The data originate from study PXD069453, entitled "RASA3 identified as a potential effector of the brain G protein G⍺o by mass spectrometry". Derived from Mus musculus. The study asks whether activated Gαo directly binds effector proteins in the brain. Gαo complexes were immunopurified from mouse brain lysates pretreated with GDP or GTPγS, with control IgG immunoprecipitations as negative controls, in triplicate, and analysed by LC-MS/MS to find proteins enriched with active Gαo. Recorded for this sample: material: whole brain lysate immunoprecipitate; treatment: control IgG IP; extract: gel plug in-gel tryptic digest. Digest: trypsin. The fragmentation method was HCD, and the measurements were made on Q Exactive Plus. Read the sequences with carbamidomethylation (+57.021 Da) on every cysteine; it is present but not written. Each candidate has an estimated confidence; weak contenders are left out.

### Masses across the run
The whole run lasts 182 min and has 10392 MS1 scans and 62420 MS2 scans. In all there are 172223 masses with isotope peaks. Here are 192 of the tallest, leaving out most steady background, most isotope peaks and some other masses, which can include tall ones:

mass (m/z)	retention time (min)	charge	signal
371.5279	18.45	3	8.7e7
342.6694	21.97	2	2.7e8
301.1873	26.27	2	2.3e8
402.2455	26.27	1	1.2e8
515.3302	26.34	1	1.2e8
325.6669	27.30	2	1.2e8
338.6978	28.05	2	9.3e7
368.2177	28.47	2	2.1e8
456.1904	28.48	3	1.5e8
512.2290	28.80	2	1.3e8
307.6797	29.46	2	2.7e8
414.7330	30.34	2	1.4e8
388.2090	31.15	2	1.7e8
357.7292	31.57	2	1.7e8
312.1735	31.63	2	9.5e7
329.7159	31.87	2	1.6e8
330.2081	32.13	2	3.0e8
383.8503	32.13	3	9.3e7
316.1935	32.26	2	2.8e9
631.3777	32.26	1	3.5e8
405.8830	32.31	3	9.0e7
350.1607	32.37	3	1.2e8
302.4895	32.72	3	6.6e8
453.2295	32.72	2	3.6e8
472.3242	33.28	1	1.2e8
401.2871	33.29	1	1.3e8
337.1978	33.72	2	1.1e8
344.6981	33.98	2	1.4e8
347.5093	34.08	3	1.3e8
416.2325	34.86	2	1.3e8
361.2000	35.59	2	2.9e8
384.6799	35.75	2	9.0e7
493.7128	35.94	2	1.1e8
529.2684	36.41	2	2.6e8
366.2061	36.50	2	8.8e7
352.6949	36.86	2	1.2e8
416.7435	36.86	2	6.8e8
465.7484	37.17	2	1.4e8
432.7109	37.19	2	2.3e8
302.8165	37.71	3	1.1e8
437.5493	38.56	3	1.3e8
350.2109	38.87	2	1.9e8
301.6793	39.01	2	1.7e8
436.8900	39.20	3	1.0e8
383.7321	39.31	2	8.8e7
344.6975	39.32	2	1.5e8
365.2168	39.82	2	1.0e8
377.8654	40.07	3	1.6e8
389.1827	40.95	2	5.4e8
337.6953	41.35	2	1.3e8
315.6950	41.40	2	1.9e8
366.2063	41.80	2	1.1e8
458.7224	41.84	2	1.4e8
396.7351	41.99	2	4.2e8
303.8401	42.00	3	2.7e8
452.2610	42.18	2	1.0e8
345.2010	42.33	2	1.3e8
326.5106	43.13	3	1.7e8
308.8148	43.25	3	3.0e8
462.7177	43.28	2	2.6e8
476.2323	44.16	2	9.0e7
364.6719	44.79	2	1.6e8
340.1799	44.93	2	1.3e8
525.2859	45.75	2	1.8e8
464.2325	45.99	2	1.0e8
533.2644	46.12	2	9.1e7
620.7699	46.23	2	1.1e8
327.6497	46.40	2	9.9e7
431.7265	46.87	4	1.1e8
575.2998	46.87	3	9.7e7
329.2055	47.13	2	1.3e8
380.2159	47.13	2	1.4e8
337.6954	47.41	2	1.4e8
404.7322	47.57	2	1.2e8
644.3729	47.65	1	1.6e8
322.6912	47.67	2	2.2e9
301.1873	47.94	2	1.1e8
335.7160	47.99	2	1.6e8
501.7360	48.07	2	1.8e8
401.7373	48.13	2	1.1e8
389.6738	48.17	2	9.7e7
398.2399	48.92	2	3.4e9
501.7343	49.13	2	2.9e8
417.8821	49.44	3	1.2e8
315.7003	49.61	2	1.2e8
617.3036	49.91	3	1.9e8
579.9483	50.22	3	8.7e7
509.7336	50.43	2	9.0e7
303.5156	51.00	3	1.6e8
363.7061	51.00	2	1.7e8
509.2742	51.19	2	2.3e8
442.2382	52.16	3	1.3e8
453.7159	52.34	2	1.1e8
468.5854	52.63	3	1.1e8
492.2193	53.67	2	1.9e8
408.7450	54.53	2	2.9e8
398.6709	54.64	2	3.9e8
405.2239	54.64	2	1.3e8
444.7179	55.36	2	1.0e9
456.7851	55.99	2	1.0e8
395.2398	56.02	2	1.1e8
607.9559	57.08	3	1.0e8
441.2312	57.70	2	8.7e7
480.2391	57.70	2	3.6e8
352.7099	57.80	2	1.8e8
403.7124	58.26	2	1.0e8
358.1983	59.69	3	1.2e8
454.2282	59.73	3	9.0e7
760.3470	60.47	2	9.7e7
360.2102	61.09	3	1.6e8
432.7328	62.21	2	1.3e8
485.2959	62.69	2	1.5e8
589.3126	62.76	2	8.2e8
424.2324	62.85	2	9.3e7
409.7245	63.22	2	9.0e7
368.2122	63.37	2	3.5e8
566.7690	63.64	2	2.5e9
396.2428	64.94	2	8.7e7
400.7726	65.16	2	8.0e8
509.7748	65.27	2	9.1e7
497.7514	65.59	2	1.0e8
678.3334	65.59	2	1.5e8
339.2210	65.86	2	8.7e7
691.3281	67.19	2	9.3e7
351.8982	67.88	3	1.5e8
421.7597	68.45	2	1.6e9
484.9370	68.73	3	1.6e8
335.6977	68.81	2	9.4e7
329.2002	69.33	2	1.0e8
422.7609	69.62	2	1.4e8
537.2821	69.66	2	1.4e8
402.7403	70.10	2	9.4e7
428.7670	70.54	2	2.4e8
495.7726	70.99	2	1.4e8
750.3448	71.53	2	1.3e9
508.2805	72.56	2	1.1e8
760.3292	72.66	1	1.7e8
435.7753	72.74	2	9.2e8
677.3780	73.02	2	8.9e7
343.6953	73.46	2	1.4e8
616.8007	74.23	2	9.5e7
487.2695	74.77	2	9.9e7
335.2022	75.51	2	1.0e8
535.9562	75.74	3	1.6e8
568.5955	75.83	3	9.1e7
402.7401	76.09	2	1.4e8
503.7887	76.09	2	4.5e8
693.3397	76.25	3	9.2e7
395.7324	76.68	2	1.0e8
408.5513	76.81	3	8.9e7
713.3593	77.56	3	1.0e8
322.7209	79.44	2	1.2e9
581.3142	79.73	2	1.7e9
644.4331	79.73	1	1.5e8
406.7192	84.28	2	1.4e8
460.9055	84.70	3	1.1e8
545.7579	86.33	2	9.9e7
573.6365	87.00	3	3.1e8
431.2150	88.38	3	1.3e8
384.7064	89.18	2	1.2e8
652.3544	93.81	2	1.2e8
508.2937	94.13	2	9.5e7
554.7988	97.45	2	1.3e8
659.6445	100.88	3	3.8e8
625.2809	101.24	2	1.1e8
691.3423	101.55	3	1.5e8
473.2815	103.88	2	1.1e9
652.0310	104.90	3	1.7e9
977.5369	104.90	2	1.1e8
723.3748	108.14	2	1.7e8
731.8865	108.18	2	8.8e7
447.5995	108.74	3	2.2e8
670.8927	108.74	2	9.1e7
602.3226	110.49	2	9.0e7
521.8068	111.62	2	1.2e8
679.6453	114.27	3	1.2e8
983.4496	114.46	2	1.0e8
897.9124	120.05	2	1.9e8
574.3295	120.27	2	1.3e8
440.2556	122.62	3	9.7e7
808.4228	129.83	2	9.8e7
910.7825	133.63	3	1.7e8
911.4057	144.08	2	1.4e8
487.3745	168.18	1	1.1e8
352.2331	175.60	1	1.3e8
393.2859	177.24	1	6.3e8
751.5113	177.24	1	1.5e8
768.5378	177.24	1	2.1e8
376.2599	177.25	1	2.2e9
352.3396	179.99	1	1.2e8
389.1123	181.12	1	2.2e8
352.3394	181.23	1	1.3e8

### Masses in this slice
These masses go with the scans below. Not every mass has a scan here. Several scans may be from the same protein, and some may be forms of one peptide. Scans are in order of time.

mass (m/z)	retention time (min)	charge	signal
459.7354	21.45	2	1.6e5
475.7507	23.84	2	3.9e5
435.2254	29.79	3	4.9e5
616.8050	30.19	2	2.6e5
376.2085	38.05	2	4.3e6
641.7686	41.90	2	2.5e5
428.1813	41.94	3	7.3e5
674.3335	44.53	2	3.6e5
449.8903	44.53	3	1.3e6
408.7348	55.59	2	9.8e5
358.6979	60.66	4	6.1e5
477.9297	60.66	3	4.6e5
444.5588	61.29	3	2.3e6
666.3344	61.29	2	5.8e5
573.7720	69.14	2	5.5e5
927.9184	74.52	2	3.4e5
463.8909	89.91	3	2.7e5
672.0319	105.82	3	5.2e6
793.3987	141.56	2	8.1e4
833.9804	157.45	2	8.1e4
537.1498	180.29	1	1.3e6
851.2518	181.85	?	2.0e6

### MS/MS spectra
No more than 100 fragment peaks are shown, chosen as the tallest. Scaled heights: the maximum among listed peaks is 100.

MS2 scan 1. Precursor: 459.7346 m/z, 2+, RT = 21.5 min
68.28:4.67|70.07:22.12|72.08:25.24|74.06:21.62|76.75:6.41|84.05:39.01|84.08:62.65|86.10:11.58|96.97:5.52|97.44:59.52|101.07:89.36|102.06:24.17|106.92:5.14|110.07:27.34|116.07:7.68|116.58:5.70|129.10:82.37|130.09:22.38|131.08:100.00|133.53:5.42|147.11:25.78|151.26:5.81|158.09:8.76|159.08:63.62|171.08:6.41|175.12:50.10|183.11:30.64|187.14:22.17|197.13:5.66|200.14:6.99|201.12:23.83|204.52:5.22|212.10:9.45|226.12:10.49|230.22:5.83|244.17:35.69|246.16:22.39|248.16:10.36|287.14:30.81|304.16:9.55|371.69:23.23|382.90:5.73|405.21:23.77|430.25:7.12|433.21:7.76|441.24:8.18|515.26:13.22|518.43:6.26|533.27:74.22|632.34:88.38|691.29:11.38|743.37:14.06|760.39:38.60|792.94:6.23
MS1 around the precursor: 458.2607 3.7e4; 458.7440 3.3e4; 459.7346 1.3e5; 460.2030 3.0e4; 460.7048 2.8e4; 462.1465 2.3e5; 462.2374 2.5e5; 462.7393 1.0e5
Best candidate: SAQVQTER [confident, 99%]
Matched peaks:
72.08  imm V
74.06  imm T
84.05  imm E-H2O
101.07  imm Q
102.06  imm E
131.08  a2
158.09  y1-NH3
159.08  b2
175.12  y1
287.14  b3
304.16  y2
371.69  y6-H2O^2
405.21  y3
515.26  y4-H2O
533.27  y4
632.34  y5
743.37  y6-NH3
760.39  y6

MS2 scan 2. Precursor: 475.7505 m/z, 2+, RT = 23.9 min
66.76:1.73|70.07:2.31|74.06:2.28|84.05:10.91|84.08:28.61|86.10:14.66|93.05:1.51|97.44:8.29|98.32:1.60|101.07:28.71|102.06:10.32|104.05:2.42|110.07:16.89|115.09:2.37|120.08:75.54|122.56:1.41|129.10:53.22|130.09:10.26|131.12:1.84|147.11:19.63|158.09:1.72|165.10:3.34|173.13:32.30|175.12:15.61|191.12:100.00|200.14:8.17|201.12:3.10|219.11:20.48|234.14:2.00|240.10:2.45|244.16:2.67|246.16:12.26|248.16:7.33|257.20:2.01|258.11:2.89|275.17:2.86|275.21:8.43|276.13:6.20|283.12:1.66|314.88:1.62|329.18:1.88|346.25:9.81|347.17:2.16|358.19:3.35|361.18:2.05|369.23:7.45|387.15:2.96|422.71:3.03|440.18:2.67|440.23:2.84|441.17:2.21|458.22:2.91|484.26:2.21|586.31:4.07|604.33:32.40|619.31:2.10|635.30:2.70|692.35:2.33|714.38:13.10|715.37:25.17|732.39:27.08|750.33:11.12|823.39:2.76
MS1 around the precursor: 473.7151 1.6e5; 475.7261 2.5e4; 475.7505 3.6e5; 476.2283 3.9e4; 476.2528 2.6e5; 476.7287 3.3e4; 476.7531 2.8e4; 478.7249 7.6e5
Best candidate: AFQEEAKK [confident, 99%]
Matched peaks:
84.05  imm E-H2O
84.08  imm K-NH3
101.07  imm Q
102.06  imm E
120.08  imm F
129.10  y1-H2O
130.09  y1-NH3
147.11  y1
191.12  a2
200.14  internal AK
219.11  b2
240.10  internal QE-H2O
257.20  y2-H2O
258.11  internal QE
275.21  y2
276.13  internal FQ
329.18  internal EAK
346.25  y3
347.17  b3
358.19  y6-NH3^2
387.15  internal QEE
440.23  y7^2
604.33  y5
714.38  y6-H2O
715.37  y6-NH3
732.39  y6

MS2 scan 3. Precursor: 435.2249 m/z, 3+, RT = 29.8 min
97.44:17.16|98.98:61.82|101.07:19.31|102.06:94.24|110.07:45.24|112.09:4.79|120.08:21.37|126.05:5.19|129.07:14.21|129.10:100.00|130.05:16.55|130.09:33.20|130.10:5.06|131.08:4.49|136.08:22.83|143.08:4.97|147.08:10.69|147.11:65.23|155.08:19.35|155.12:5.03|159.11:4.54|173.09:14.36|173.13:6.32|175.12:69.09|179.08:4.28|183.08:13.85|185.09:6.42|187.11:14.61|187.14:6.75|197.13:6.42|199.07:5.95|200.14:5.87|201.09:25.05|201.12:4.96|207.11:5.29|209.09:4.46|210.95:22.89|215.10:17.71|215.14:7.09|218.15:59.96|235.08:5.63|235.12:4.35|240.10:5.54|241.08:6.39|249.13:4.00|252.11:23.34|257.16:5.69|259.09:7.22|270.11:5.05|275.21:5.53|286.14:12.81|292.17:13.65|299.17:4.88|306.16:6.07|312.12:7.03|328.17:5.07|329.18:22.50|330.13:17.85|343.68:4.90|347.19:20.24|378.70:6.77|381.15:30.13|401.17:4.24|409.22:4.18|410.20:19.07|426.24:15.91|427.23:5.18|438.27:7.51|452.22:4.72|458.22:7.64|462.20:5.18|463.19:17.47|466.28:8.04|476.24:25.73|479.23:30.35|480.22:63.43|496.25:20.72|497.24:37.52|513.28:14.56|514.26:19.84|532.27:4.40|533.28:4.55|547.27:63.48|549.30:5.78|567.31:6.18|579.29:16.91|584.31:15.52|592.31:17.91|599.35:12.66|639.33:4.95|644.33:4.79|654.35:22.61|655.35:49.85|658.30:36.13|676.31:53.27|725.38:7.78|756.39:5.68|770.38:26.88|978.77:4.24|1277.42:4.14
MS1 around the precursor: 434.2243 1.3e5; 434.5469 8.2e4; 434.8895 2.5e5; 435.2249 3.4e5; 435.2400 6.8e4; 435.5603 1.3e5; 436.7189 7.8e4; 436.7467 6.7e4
Best candidate: NHEVVASEYKK [confident, 99%]
Matched peaks:
102.06  imm E
110.07  imm H
129.10  y1-H2O
130.09  y1-NH3
136.08  imm Y
147.11  y1
235.08  b2-NH3
252.11  b2
275.21  y2
381.15  b3
438.27  y3
463.19  b4-NH3
480.22  b4
549.30  y4-H2O
567.31  y4
579.29  b5
654.35  y5
725.38  y6

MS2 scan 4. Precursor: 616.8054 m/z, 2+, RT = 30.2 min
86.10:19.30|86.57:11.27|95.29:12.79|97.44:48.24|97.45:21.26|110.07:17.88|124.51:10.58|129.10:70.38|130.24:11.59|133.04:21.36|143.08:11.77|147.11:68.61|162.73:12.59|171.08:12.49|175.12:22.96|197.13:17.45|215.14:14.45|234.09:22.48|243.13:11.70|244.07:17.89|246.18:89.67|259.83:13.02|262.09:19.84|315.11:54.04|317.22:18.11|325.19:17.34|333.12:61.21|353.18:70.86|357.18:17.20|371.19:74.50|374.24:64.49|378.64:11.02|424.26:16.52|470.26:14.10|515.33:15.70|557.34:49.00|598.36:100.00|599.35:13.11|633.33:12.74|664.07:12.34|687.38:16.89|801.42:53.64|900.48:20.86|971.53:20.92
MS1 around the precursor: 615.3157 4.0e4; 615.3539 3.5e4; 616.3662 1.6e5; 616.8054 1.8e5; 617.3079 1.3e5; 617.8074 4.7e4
Best candidate: CTAVNGQGQAVK [confident, 99%]
Matched peaks:
129.10  y1-H2O
133.04  a1
147.11  y1
234.09  a2
244.07  b2-H2O
246.18  y2
262.09  b2
315.11  b3-H2O
317.22  y3
333.12  b3
687.38  y7
801.42  y8
900.48  y9
971.53  y10

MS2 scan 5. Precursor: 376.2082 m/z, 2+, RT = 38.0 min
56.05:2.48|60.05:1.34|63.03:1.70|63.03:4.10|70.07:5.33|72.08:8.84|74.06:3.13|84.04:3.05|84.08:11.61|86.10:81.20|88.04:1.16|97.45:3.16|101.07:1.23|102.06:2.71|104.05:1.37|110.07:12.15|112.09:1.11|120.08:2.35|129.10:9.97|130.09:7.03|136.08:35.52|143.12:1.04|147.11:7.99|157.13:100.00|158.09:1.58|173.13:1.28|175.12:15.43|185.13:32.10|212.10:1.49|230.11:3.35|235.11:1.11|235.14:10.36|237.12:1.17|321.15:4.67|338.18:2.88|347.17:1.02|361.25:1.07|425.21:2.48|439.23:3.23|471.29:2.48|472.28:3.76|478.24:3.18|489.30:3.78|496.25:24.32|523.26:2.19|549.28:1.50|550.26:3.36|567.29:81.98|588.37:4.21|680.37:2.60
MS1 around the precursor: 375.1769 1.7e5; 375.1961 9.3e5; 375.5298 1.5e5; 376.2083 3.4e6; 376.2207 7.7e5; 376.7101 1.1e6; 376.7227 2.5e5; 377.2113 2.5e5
Best candidate: ALAGTYR [confident, 99%]
Matched peaks:
74.06  imm T
86.10  imm L/I
112.09  imm R-NH3
136.08  imm Y
157.13  a2
158.09  y1-NH3
175.12  y1
185.13  b2
212.10  internal AGT-H2O
230.11  internal AGT
321.15  y2-NH3
338.18  y2
439.23  y3
478.24  y4-H2O
496.25  y4
549.28  y5-H2O
550.26  y5-NH3
567.29  y5
680.37  y6

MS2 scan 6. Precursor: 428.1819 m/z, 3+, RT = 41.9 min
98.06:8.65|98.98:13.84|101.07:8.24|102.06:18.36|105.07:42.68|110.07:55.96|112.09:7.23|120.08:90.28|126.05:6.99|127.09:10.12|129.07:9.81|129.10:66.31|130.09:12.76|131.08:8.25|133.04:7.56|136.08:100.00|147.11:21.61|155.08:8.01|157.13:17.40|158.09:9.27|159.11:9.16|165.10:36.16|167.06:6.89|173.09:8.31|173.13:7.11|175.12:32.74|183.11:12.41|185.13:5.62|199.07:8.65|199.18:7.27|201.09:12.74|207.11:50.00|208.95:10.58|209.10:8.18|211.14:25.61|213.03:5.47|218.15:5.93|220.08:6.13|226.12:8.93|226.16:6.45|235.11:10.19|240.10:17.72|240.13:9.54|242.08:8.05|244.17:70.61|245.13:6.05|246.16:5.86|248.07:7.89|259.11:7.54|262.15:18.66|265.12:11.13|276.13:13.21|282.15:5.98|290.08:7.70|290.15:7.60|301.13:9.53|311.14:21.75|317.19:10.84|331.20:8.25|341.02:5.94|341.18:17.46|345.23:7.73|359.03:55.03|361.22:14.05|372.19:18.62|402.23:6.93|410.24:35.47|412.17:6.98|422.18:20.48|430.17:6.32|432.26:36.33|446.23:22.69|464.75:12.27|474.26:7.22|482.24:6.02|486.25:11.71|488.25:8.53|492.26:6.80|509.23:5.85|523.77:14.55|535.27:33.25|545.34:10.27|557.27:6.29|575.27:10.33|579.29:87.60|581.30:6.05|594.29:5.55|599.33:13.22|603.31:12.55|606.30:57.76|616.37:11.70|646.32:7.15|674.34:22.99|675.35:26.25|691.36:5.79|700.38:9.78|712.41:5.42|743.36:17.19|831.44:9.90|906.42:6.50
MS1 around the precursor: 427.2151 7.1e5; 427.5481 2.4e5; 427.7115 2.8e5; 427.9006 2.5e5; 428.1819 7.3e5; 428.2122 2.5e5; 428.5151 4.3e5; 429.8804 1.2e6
Best candidate: SCEYHALCSR [confident, 99%]
Matched peaks:
102.06  imm E
110.07  imm H
112.09  imm R-NH3
133.04  imm C(cam)
136.08  imm Y
158.09  y1-NH3
175.12  y1
220.08  a2
245.13  y2-NH3
248.07  b2
262.15  y2
372.19  y6^2
422.18  y3
430.17  internal EYH
509.23  y8-H2O^2
535.27  y4
606.30  y5
743.36  y6
906.42  y7
Likely interfering peptide: AYAGDKAEEIGR, charge 3, m/z 427.21; its peaks: b2 235.11, y3 345.23, y4 474.26, y5 603.31, y6 674.34

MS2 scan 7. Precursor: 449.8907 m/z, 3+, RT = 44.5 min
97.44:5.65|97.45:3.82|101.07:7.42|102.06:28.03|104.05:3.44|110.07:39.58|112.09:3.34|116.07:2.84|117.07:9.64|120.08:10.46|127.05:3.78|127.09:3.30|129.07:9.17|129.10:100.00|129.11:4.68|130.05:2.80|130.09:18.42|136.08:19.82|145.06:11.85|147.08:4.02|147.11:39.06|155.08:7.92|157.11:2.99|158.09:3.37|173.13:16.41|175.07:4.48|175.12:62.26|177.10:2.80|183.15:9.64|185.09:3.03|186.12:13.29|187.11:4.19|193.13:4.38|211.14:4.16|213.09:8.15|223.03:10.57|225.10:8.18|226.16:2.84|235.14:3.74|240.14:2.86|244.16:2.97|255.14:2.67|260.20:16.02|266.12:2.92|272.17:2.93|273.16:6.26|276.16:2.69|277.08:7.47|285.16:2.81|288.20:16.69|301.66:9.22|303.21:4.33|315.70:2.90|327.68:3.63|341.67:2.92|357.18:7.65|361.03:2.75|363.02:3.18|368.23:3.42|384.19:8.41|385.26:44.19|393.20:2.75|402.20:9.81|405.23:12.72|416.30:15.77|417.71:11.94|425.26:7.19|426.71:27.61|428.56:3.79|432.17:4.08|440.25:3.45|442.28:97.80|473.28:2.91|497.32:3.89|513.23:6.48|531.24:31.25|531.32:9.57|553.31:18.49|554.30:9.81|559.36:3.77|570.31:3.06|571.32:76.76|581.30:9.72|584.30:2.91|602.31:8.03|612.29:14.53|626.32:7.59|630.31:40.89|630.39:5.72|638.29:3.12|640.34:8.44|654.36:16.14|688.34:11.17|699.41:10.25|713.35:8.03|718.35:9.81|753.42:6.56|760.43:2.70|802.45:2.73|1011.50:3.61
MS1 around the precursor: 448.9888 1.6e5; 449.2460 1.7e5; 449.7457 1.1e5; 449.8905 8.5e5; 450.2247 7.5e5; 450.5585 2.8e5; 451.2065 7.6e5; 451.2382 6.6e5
Best candidate: SGKEEVM[Oxidation]EGPLR [confident, 99%]
Matched peaks:
102.06  imm E
104.05  imm M
112.09  imm R-NH3
117.07  a2
127.05  b2-H2O
127.09  internal GP-CO
129.11  imm R
145.06  b2
155.08  internal GP
157.11  y1-H2O
158.09  y1-NH3
175.12  y1
183.15  internal PL-CO
186.12  internal GK
193.13  y3^2
211.14  internal PL
255.14  b3-H2O
273.16  b3
277.08  internal M[Oxidation]E
288.20  y2
368.23  y3-NH3
384.19  b4-H2O
385.26  y3
402.20  b4
425.26  y4-NH3
428.56  p-CH4SO^3
442.28  y4
513.23  b5-H2O
531.24  b5
553.31  y5-H2O
570.31  y10-CH4SO^2
571.32  y5
602.31  y10^2
612.29  b6-H2O
630.31  b6
654.36  y6-CH4SO
713.35  b7-CH4SO
718.35  y6
753.42  y7-CH4SO

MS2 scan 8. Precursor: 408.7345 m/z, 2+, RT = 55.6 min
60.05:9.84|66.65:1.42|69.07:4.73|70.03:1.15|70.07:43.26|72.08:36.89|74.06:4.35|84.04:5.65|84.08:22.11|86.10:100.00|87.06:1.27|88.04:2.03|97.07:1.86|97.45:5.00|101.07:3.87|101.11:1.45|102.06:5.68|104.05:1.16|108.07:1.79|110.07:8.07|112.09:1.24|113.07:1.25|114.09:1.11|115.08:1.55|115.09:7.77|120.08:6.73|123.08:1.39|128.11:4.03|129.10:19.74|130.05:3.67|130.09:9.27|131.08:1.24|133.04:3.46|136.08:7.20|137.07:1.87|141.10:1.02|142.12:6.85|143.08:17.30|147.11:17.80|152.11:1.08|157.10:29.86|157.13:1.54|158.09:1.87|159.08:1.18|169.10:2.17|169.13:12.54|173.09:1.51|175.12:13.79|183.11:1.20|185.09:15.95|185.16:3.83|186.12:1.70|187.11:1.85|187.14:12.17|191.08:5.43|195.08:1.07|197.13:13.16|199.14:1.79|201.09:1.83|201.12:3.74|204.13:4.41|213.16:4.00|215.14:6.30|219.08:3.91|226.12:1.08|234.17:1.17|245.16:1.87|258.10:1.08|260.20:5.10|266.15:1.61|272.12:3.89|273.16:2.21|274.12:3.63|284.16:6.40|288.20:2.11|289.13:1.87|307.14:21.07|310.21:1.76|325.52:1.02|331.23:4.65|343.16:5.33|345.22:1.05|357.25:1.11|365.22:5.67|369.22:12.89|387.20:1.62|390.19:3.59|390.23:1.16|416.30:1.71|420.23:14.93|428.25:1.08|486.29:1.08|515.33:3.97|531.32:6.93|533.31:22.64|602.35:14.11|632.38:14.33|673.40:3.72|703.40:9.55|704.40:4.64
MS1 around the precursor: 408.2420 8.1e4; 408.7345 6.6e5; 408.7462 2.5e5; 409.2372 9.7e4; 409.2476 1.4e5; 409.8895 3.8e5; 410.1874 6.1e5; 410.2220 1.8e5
Best candidate: SPVILCK [confident, 99%]
Matched peaks:
60.05  a1
70.07  imm P
72.08  imm V
84.08  imm K-NH3
86.10  imm L/I
101.11  imm K
129.10  y1-H2O
130.09  y1-NH3
133.04  imm C(cam)
147.11  y1
157.10  a2
169.13  internal PV-CO
185.09  b2
185.16  internal VI-CO
197.13  internal PV
213.16  internal VI
266.15  b3-H2O
274.12  internal LC
284.16  b3
289.13  y2-H2O
307.14  y2
310.21  internal PVI
365.22  y6^2
387.20  internal ILC
420.23  y3
533.31  y4
632.38  y5

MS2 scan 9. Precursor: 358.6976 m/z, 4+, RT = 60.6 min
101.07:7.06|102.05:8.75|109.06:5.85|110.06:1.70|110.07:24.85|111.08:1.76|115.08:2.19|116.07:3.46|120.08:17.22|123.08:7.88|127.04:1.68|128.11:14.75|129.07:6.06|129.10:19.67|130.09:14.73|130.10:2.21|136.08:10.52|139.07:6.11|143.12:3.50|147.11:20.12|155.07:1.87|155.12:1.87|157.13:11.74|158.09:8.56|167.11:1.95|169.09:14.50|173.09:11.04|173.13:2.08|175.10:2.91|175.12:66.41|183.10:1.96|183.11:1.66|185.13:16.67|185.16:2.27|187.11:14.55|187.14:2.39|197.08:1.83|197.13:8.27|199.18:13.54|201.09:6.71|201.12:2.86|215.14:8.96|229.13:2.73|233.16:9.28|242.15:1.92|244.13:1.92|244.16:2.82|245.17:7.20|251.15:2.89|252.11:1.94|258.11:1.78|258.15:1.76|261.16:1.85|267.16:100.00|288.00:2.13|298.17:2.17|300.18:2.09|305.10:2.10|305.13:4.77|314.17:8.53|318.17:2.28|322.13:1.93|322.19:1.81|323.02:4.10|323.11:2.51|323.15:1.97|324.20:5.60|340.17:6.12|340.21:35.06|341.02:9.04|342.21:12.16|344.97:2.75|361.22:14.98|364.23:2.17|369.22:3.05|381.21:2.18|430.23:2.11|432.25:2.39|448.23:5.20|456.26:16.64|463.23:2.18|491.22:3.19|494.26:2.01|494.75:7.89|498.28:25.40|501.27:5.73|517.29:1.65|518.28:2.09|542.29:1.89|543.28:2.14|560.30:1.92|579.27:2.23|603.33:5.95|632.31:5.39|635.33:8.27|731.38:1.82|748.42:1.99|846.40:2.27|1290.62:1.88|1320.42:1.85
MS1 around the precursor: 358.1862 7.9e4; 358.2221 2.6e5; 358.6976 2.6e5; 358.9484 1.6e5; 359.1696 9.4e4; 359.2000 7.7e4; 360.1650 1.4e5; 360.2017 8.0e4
Best candidate: LAEIQELHHSVR [confident, 99%]
Matched peaks:
101.07  imm Q
102.05  imm E
110.07  imm H
157.13  a2
158.09  y1-NH3
175.12  y1
185.13  b2
314.17  b3
318.17  y5^2
361.22  y3
430.23  y7-H2O^2
494.26  y8-H2O^2
494.75  y8-NH3^2
498.28  y4
635.33  y5
748.42  y6
Likely interfering peptide: LIDVNHYAK, charge 3, m/z 358.20; its peaks: y1 147.11, y3 381.21, y4 518.28, y5 632.31, y6 731.38

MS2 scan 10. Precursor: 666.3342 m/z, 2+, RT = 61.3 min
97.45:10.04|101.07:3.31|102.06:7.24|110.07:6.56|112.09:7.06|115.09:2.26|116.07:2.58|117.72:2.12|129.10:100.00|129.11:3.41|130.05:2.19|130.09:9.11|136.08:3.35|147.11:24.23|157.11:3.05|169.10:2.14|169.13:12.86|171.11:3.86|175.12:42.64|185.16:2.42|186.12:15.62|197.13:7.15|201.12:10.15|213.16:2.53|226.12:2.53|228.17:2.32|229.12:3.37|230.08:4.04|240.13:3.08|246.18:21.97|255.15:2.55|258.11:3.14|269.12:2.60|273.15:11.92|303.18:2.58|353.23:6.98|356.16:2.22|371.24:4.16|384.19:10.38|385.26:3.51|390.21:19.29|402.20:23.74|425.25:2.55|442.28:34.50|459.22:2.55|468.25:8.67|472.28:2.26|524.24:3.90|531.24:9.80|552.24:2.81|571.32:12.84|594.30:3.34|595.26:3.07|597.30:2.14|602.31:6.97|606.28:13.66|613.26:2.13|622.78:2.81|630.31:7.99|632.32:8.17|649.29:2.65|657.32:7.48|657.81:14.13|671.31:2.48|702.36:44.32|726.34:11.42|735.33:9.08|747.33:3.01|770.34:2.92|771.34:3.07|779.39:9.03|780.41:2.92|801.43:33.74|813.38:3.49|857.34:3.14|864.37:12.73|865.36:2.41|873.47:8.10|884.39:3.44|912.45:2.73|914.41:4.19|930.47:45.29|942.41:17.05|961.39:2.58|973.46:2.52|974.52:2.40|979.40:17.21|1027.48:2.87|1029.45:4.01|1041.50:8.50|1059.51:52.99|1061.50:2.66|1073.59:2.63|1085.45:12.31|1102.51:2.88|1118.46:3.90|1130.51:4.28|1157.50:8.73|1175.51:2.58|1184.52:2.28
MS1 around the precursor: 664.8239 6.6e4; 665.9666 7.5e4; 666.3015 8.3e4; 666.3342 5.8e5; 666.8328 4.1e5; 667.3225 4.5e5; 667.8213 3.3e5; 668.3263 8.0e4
Relative to scan 7, the neutral mass is about 16.00 Da lighter. The peaks in common include that scan's b3, b4, b5, b6, y1, y3, y4 and y5. Moved by the same mass, divided by the ion's charge: that scan's y6 to 702.36, y10^2 to 594.30.
Best candidate: SGKEEVMEGPLR [confident, 99%]
Matched peaks:
102.06  imm E
112.09  imm R-NH3
129.11  imm R
157.11  y1-H2O
175.12  y1
255.15  b3-H2O
273.15  b3
384.19  b4-H2O
385.26  y3
402.20  b4
425.25  y4-NH3
442.28  y4
531.24  b5
571.32  y5
594.30  y10^2
630.31  b6
702.36  y6
801.43  y7
912.45  y8-H2O
930.47  y8
1041.50  y9-H2O
1059.51  y9

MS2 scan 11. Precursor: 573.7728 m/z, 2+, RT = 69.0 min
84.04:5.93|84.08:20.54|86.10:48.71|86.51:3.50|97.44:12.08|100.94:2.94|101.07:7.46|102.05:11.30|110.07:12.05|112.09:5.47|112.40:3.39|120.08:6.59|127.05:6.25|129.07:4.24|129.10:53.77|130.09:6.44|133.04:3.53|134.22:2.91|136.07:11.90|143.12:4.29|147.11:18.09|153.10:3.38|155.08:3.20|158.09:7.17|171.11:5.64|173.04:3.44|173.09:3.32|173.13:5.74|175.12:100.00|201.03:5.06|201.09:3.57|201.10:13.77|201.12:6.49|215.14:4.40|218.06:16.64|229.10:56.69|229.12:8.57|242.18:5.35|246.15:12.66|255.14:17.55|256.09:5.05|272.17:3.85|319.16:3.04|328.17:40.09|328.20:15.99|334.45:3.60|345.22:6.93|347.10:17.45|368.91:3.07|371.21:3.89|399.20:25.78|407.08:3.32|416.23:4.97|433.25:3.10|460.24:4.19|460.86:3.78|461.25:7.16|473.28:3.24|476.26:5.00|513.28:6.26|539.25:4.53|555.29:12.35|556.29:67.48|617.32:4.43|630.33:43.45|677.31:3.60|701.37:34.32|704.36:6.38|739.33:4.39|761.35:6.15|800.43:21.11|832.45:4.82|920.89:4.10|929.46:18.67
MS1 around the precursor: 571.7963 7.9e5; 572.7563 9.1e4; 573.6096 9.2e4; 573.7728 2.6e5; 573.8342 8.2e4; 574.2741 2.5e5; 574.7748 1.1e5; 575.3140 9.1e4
Best candidate: GCEVAPGFGPR [confident, 99%]
Matched peaks:
84.04  imm E-H2O
102.05  imm E
112.09  imm R-NH3
120.08  imm F
133.04  imm C(cam)
158.09  y1-NH3
175.12  y1
218.06  b2
255.14  y2-NH3
272.17  y2
347.10  b3
476.26  y4
630.33  y6
701.37  y7
800.43  y8
929.46  y9

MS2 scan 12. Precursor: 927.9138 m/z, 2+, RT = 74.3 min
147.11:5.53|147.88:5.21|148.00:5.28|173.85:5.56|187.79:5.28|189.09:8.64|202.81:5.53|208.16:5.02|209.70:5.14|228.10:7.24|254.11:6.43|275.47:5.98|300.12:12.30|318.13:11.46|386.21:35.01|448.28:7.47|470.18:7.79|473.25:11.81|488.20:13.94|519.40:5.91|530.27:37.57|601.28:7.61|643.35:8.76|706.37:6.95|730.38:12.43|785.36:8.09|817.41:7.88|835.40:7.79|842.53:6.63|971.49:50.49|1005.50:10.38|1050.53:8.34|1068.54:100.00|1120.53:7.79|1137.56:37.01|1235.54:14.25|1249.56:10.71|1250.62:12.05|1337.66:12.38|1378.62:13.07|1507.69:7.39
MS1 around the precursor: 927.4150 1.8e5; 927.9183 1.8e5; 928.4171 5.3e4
Best candidate: GSTTEEEDGLEEESTLK with an M+1 precursor [confident, 99%]
Matched peaks:
147.11  y1
228.10  b3-H2O
448.28  y4
706.37  y6
817.41  y7-H2O
835.40  y7
1005.50  y9
1120.53  y10
1249.56  y11
1378.62  y12
1507.69  y13

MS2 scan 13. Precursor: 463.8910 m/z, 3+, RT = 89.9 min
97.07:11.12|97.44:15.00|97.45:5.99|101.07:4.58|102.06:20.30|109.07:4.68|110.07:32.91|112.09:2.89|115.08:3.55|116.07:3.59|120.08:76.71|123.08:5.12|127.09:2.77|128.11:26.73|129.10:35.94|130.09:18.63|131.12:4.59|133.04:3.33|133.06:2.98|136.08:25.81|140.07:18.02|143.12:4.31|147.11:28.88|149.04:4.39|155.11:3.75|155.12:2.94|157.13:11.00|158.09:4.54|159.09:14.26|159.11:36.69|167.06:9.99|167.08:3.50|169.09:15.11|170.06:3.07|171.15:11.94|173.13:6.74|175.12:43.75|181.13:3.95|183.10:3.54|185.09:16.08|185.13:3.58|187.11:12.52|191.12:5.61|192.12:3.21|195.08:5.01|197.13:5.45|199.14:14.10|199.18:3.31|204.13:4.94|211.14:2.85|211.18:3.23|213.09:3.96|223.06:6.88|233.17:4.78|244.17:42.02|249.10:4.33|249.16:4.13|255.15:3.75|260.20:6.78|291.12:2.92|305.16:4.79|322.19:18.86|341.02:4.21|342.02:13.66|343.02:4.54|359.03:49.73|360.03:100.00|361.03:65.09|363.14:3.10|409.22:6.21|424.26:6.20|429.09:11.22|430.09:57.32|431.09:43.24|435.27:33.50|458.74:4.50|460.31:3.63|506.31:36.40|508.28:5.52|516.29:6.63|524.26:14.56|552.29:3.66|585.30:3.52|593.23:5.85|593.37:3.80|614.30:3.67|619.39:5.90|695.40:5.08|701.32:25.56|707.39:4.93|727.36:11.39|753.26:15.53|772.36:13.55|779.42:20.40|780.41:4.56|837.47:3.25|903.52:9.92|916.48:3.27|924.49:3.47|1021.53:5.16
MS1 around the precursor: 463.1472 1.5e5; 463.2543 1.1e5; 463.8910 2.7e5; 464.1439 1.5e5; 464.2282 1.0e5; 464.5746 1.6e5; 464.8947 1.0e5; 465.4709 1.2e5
Best candidate: ETDQHCLALFR [confident, 99%]
Matched peaks:
101.07  imm Q
102.06  a1
110.07  imm H
112.09  imm R-NH3
120.08  imm F
133.04  imm C(cam)
158.09  y1-NH3
175.12  y1
213.09  b2-H2O
305.16  y2-NH3
322.19  y2
435.27  y3
458.74  y7^2
506.31  y4
593.23  b5-H2O
619.39  y5
753.26  b6-H2O
779.42  y6
916.48  y7

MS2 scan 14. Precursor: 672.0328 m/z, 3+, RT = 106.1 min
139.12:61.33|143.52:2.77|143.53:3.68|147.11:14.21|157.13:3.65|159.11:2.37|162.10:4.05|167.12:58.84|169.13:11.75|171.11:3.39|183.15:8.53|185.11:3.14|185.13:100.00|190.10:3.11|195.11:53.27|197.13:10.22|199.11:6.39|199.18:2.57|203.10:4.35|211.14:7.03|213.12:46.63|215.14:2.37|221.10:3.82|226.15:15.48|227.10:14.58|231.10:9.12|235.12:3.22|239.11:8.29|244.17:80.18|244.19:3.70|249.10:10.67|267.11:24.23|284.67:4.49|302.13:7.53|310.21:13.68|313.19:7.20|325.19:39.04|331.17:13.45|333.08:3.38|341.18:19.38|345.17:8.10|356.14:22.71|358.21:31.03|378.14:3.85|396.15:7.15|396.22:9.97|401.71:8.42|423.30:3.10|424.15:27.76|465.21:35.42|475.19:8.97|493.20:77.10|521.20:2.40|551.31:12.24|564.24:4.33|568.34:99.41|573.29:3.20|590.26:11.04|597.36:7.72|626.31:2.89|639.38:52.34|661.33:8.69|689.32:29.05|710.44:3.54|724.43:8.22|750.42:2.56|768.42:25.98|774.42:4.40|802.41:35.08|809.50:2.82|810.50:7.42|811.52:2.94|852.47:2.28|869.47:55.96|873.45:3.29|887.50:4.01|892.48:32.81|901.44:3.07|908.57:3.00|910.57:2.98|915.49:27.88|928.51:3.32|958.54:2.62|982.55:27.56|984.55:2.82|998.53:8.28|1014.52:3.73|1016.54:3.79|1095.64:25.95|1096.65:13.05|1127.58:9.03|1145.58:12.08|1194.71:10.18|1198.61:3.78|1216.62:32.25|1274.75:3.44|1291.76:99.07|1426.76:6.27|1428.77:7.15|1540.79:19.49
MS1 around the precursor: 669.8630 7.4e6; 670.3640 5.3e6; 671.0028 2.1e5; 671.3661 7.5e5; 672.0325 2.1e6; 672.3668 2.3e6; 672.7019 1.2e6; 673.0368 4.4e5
Best candidate: none found

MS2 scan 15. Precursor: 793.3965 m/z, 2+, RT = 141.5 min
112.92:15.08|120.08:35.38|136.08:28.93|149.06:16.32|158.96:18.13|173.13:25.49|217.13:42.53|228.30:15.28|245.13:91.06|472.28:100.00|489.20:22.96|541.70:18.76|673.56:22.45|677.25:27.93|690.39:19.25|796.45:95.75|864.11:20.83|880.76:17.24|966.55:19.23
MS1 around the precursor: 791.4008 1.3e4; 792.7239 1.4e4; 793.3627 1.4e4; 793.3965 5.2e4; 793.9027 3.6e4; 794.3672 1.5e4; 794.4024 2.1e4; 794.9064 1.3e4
Best candidate: [Delta:H(2)C(2)]-FAEDMGIPQVPVEK [possible, 40%]
Matched peaks:
120.08  imm F
217.13  a2
245.13  b2
472.28  y4
489.20  b4
677.25  b6
796.45  y7
966.55  y9

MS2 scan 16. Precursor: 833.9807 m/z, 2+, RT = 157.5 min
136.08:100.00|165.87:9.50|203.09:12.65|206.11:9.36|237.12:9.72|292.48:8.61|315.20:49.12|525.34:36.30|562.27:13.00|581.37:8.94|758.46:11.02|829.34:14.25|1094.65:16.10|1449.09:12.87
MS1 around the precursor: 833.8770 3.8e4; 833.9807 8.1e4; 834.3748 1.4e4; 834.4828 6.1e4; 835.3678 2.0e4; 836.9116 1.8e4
Best candidate: MAVASLLQSLQPLPAK [probable, 90%]
Matched peaks:
203.09  b2
315.20  y3
525.34  y5
1094.65  y10

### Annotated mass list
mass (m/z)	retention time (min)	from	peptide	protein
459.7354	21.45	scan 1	SAQVQTER	Crocc
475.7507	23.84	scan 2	AFQEEAKK	Specc1l
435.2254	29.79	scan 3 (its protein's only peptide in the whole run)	NHEVVASEYKK	Ccdc88a (rests on one peptide)
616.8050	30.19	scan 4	CTAVNGQGQAVK	Icam5
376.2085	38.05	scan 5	ALAGTYR	Icam5
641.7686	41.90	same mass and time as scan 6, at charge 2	SCEYHALCSR	Neurl4
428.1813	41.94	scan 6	SCEYHALCSR	Neurl4
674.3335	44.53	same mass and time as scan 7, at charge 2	SGKEEVM[Oxidation]EGPLR	Icam5
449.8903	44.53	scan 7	SGKEEVM[Oxidation]EGPLR	Icam5
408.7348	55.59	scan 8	SPVILCK	Afap1l1
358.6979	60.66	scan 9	LAEIQELHHSVR	Ccdc22
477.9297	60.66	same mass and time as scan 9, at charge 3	LAEIQELHHSVR	Ccdc22
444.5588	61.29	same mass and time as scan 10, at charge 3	SGKEEVMEGPLR	Icam5
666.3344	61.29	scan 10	SGKEEVMEGPLR	Icam5
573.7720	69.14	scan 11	GCEVAPGFGPR	Afap1l1
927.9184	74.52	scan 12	GSTTEEEDGLEEESTLK with an M+1 precursor	Hecw1
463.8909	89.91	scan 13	ETDQHCLALFR	Cpt1c
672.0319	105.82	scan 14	unassigned	-
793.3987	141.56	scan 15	[Delta:H(2)C(2)]-FAEDMGIPQVPVEK (only a guess)	Asrgl1, if the peptide is right
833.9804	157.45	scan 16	MAVASLLQSLQPLPAK	Afap1l1
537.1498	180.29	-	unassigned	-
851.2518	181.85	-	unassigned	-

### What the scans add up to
- Scans 4, 5, 7 and 10: 3 peptides of Intercellular adhesion molecule 5 (Icam5, Q60625). These scans cover residues 463-481 and 529-540 of its 917 residues.
- Scans 8, 11 and 16: 3 peptides of Actin filament-associated protein 1-like 1 (Afap1l1, Q8BZI0). These scans cover residues 35-50, 329-335 and 465-475 of its 768 residues.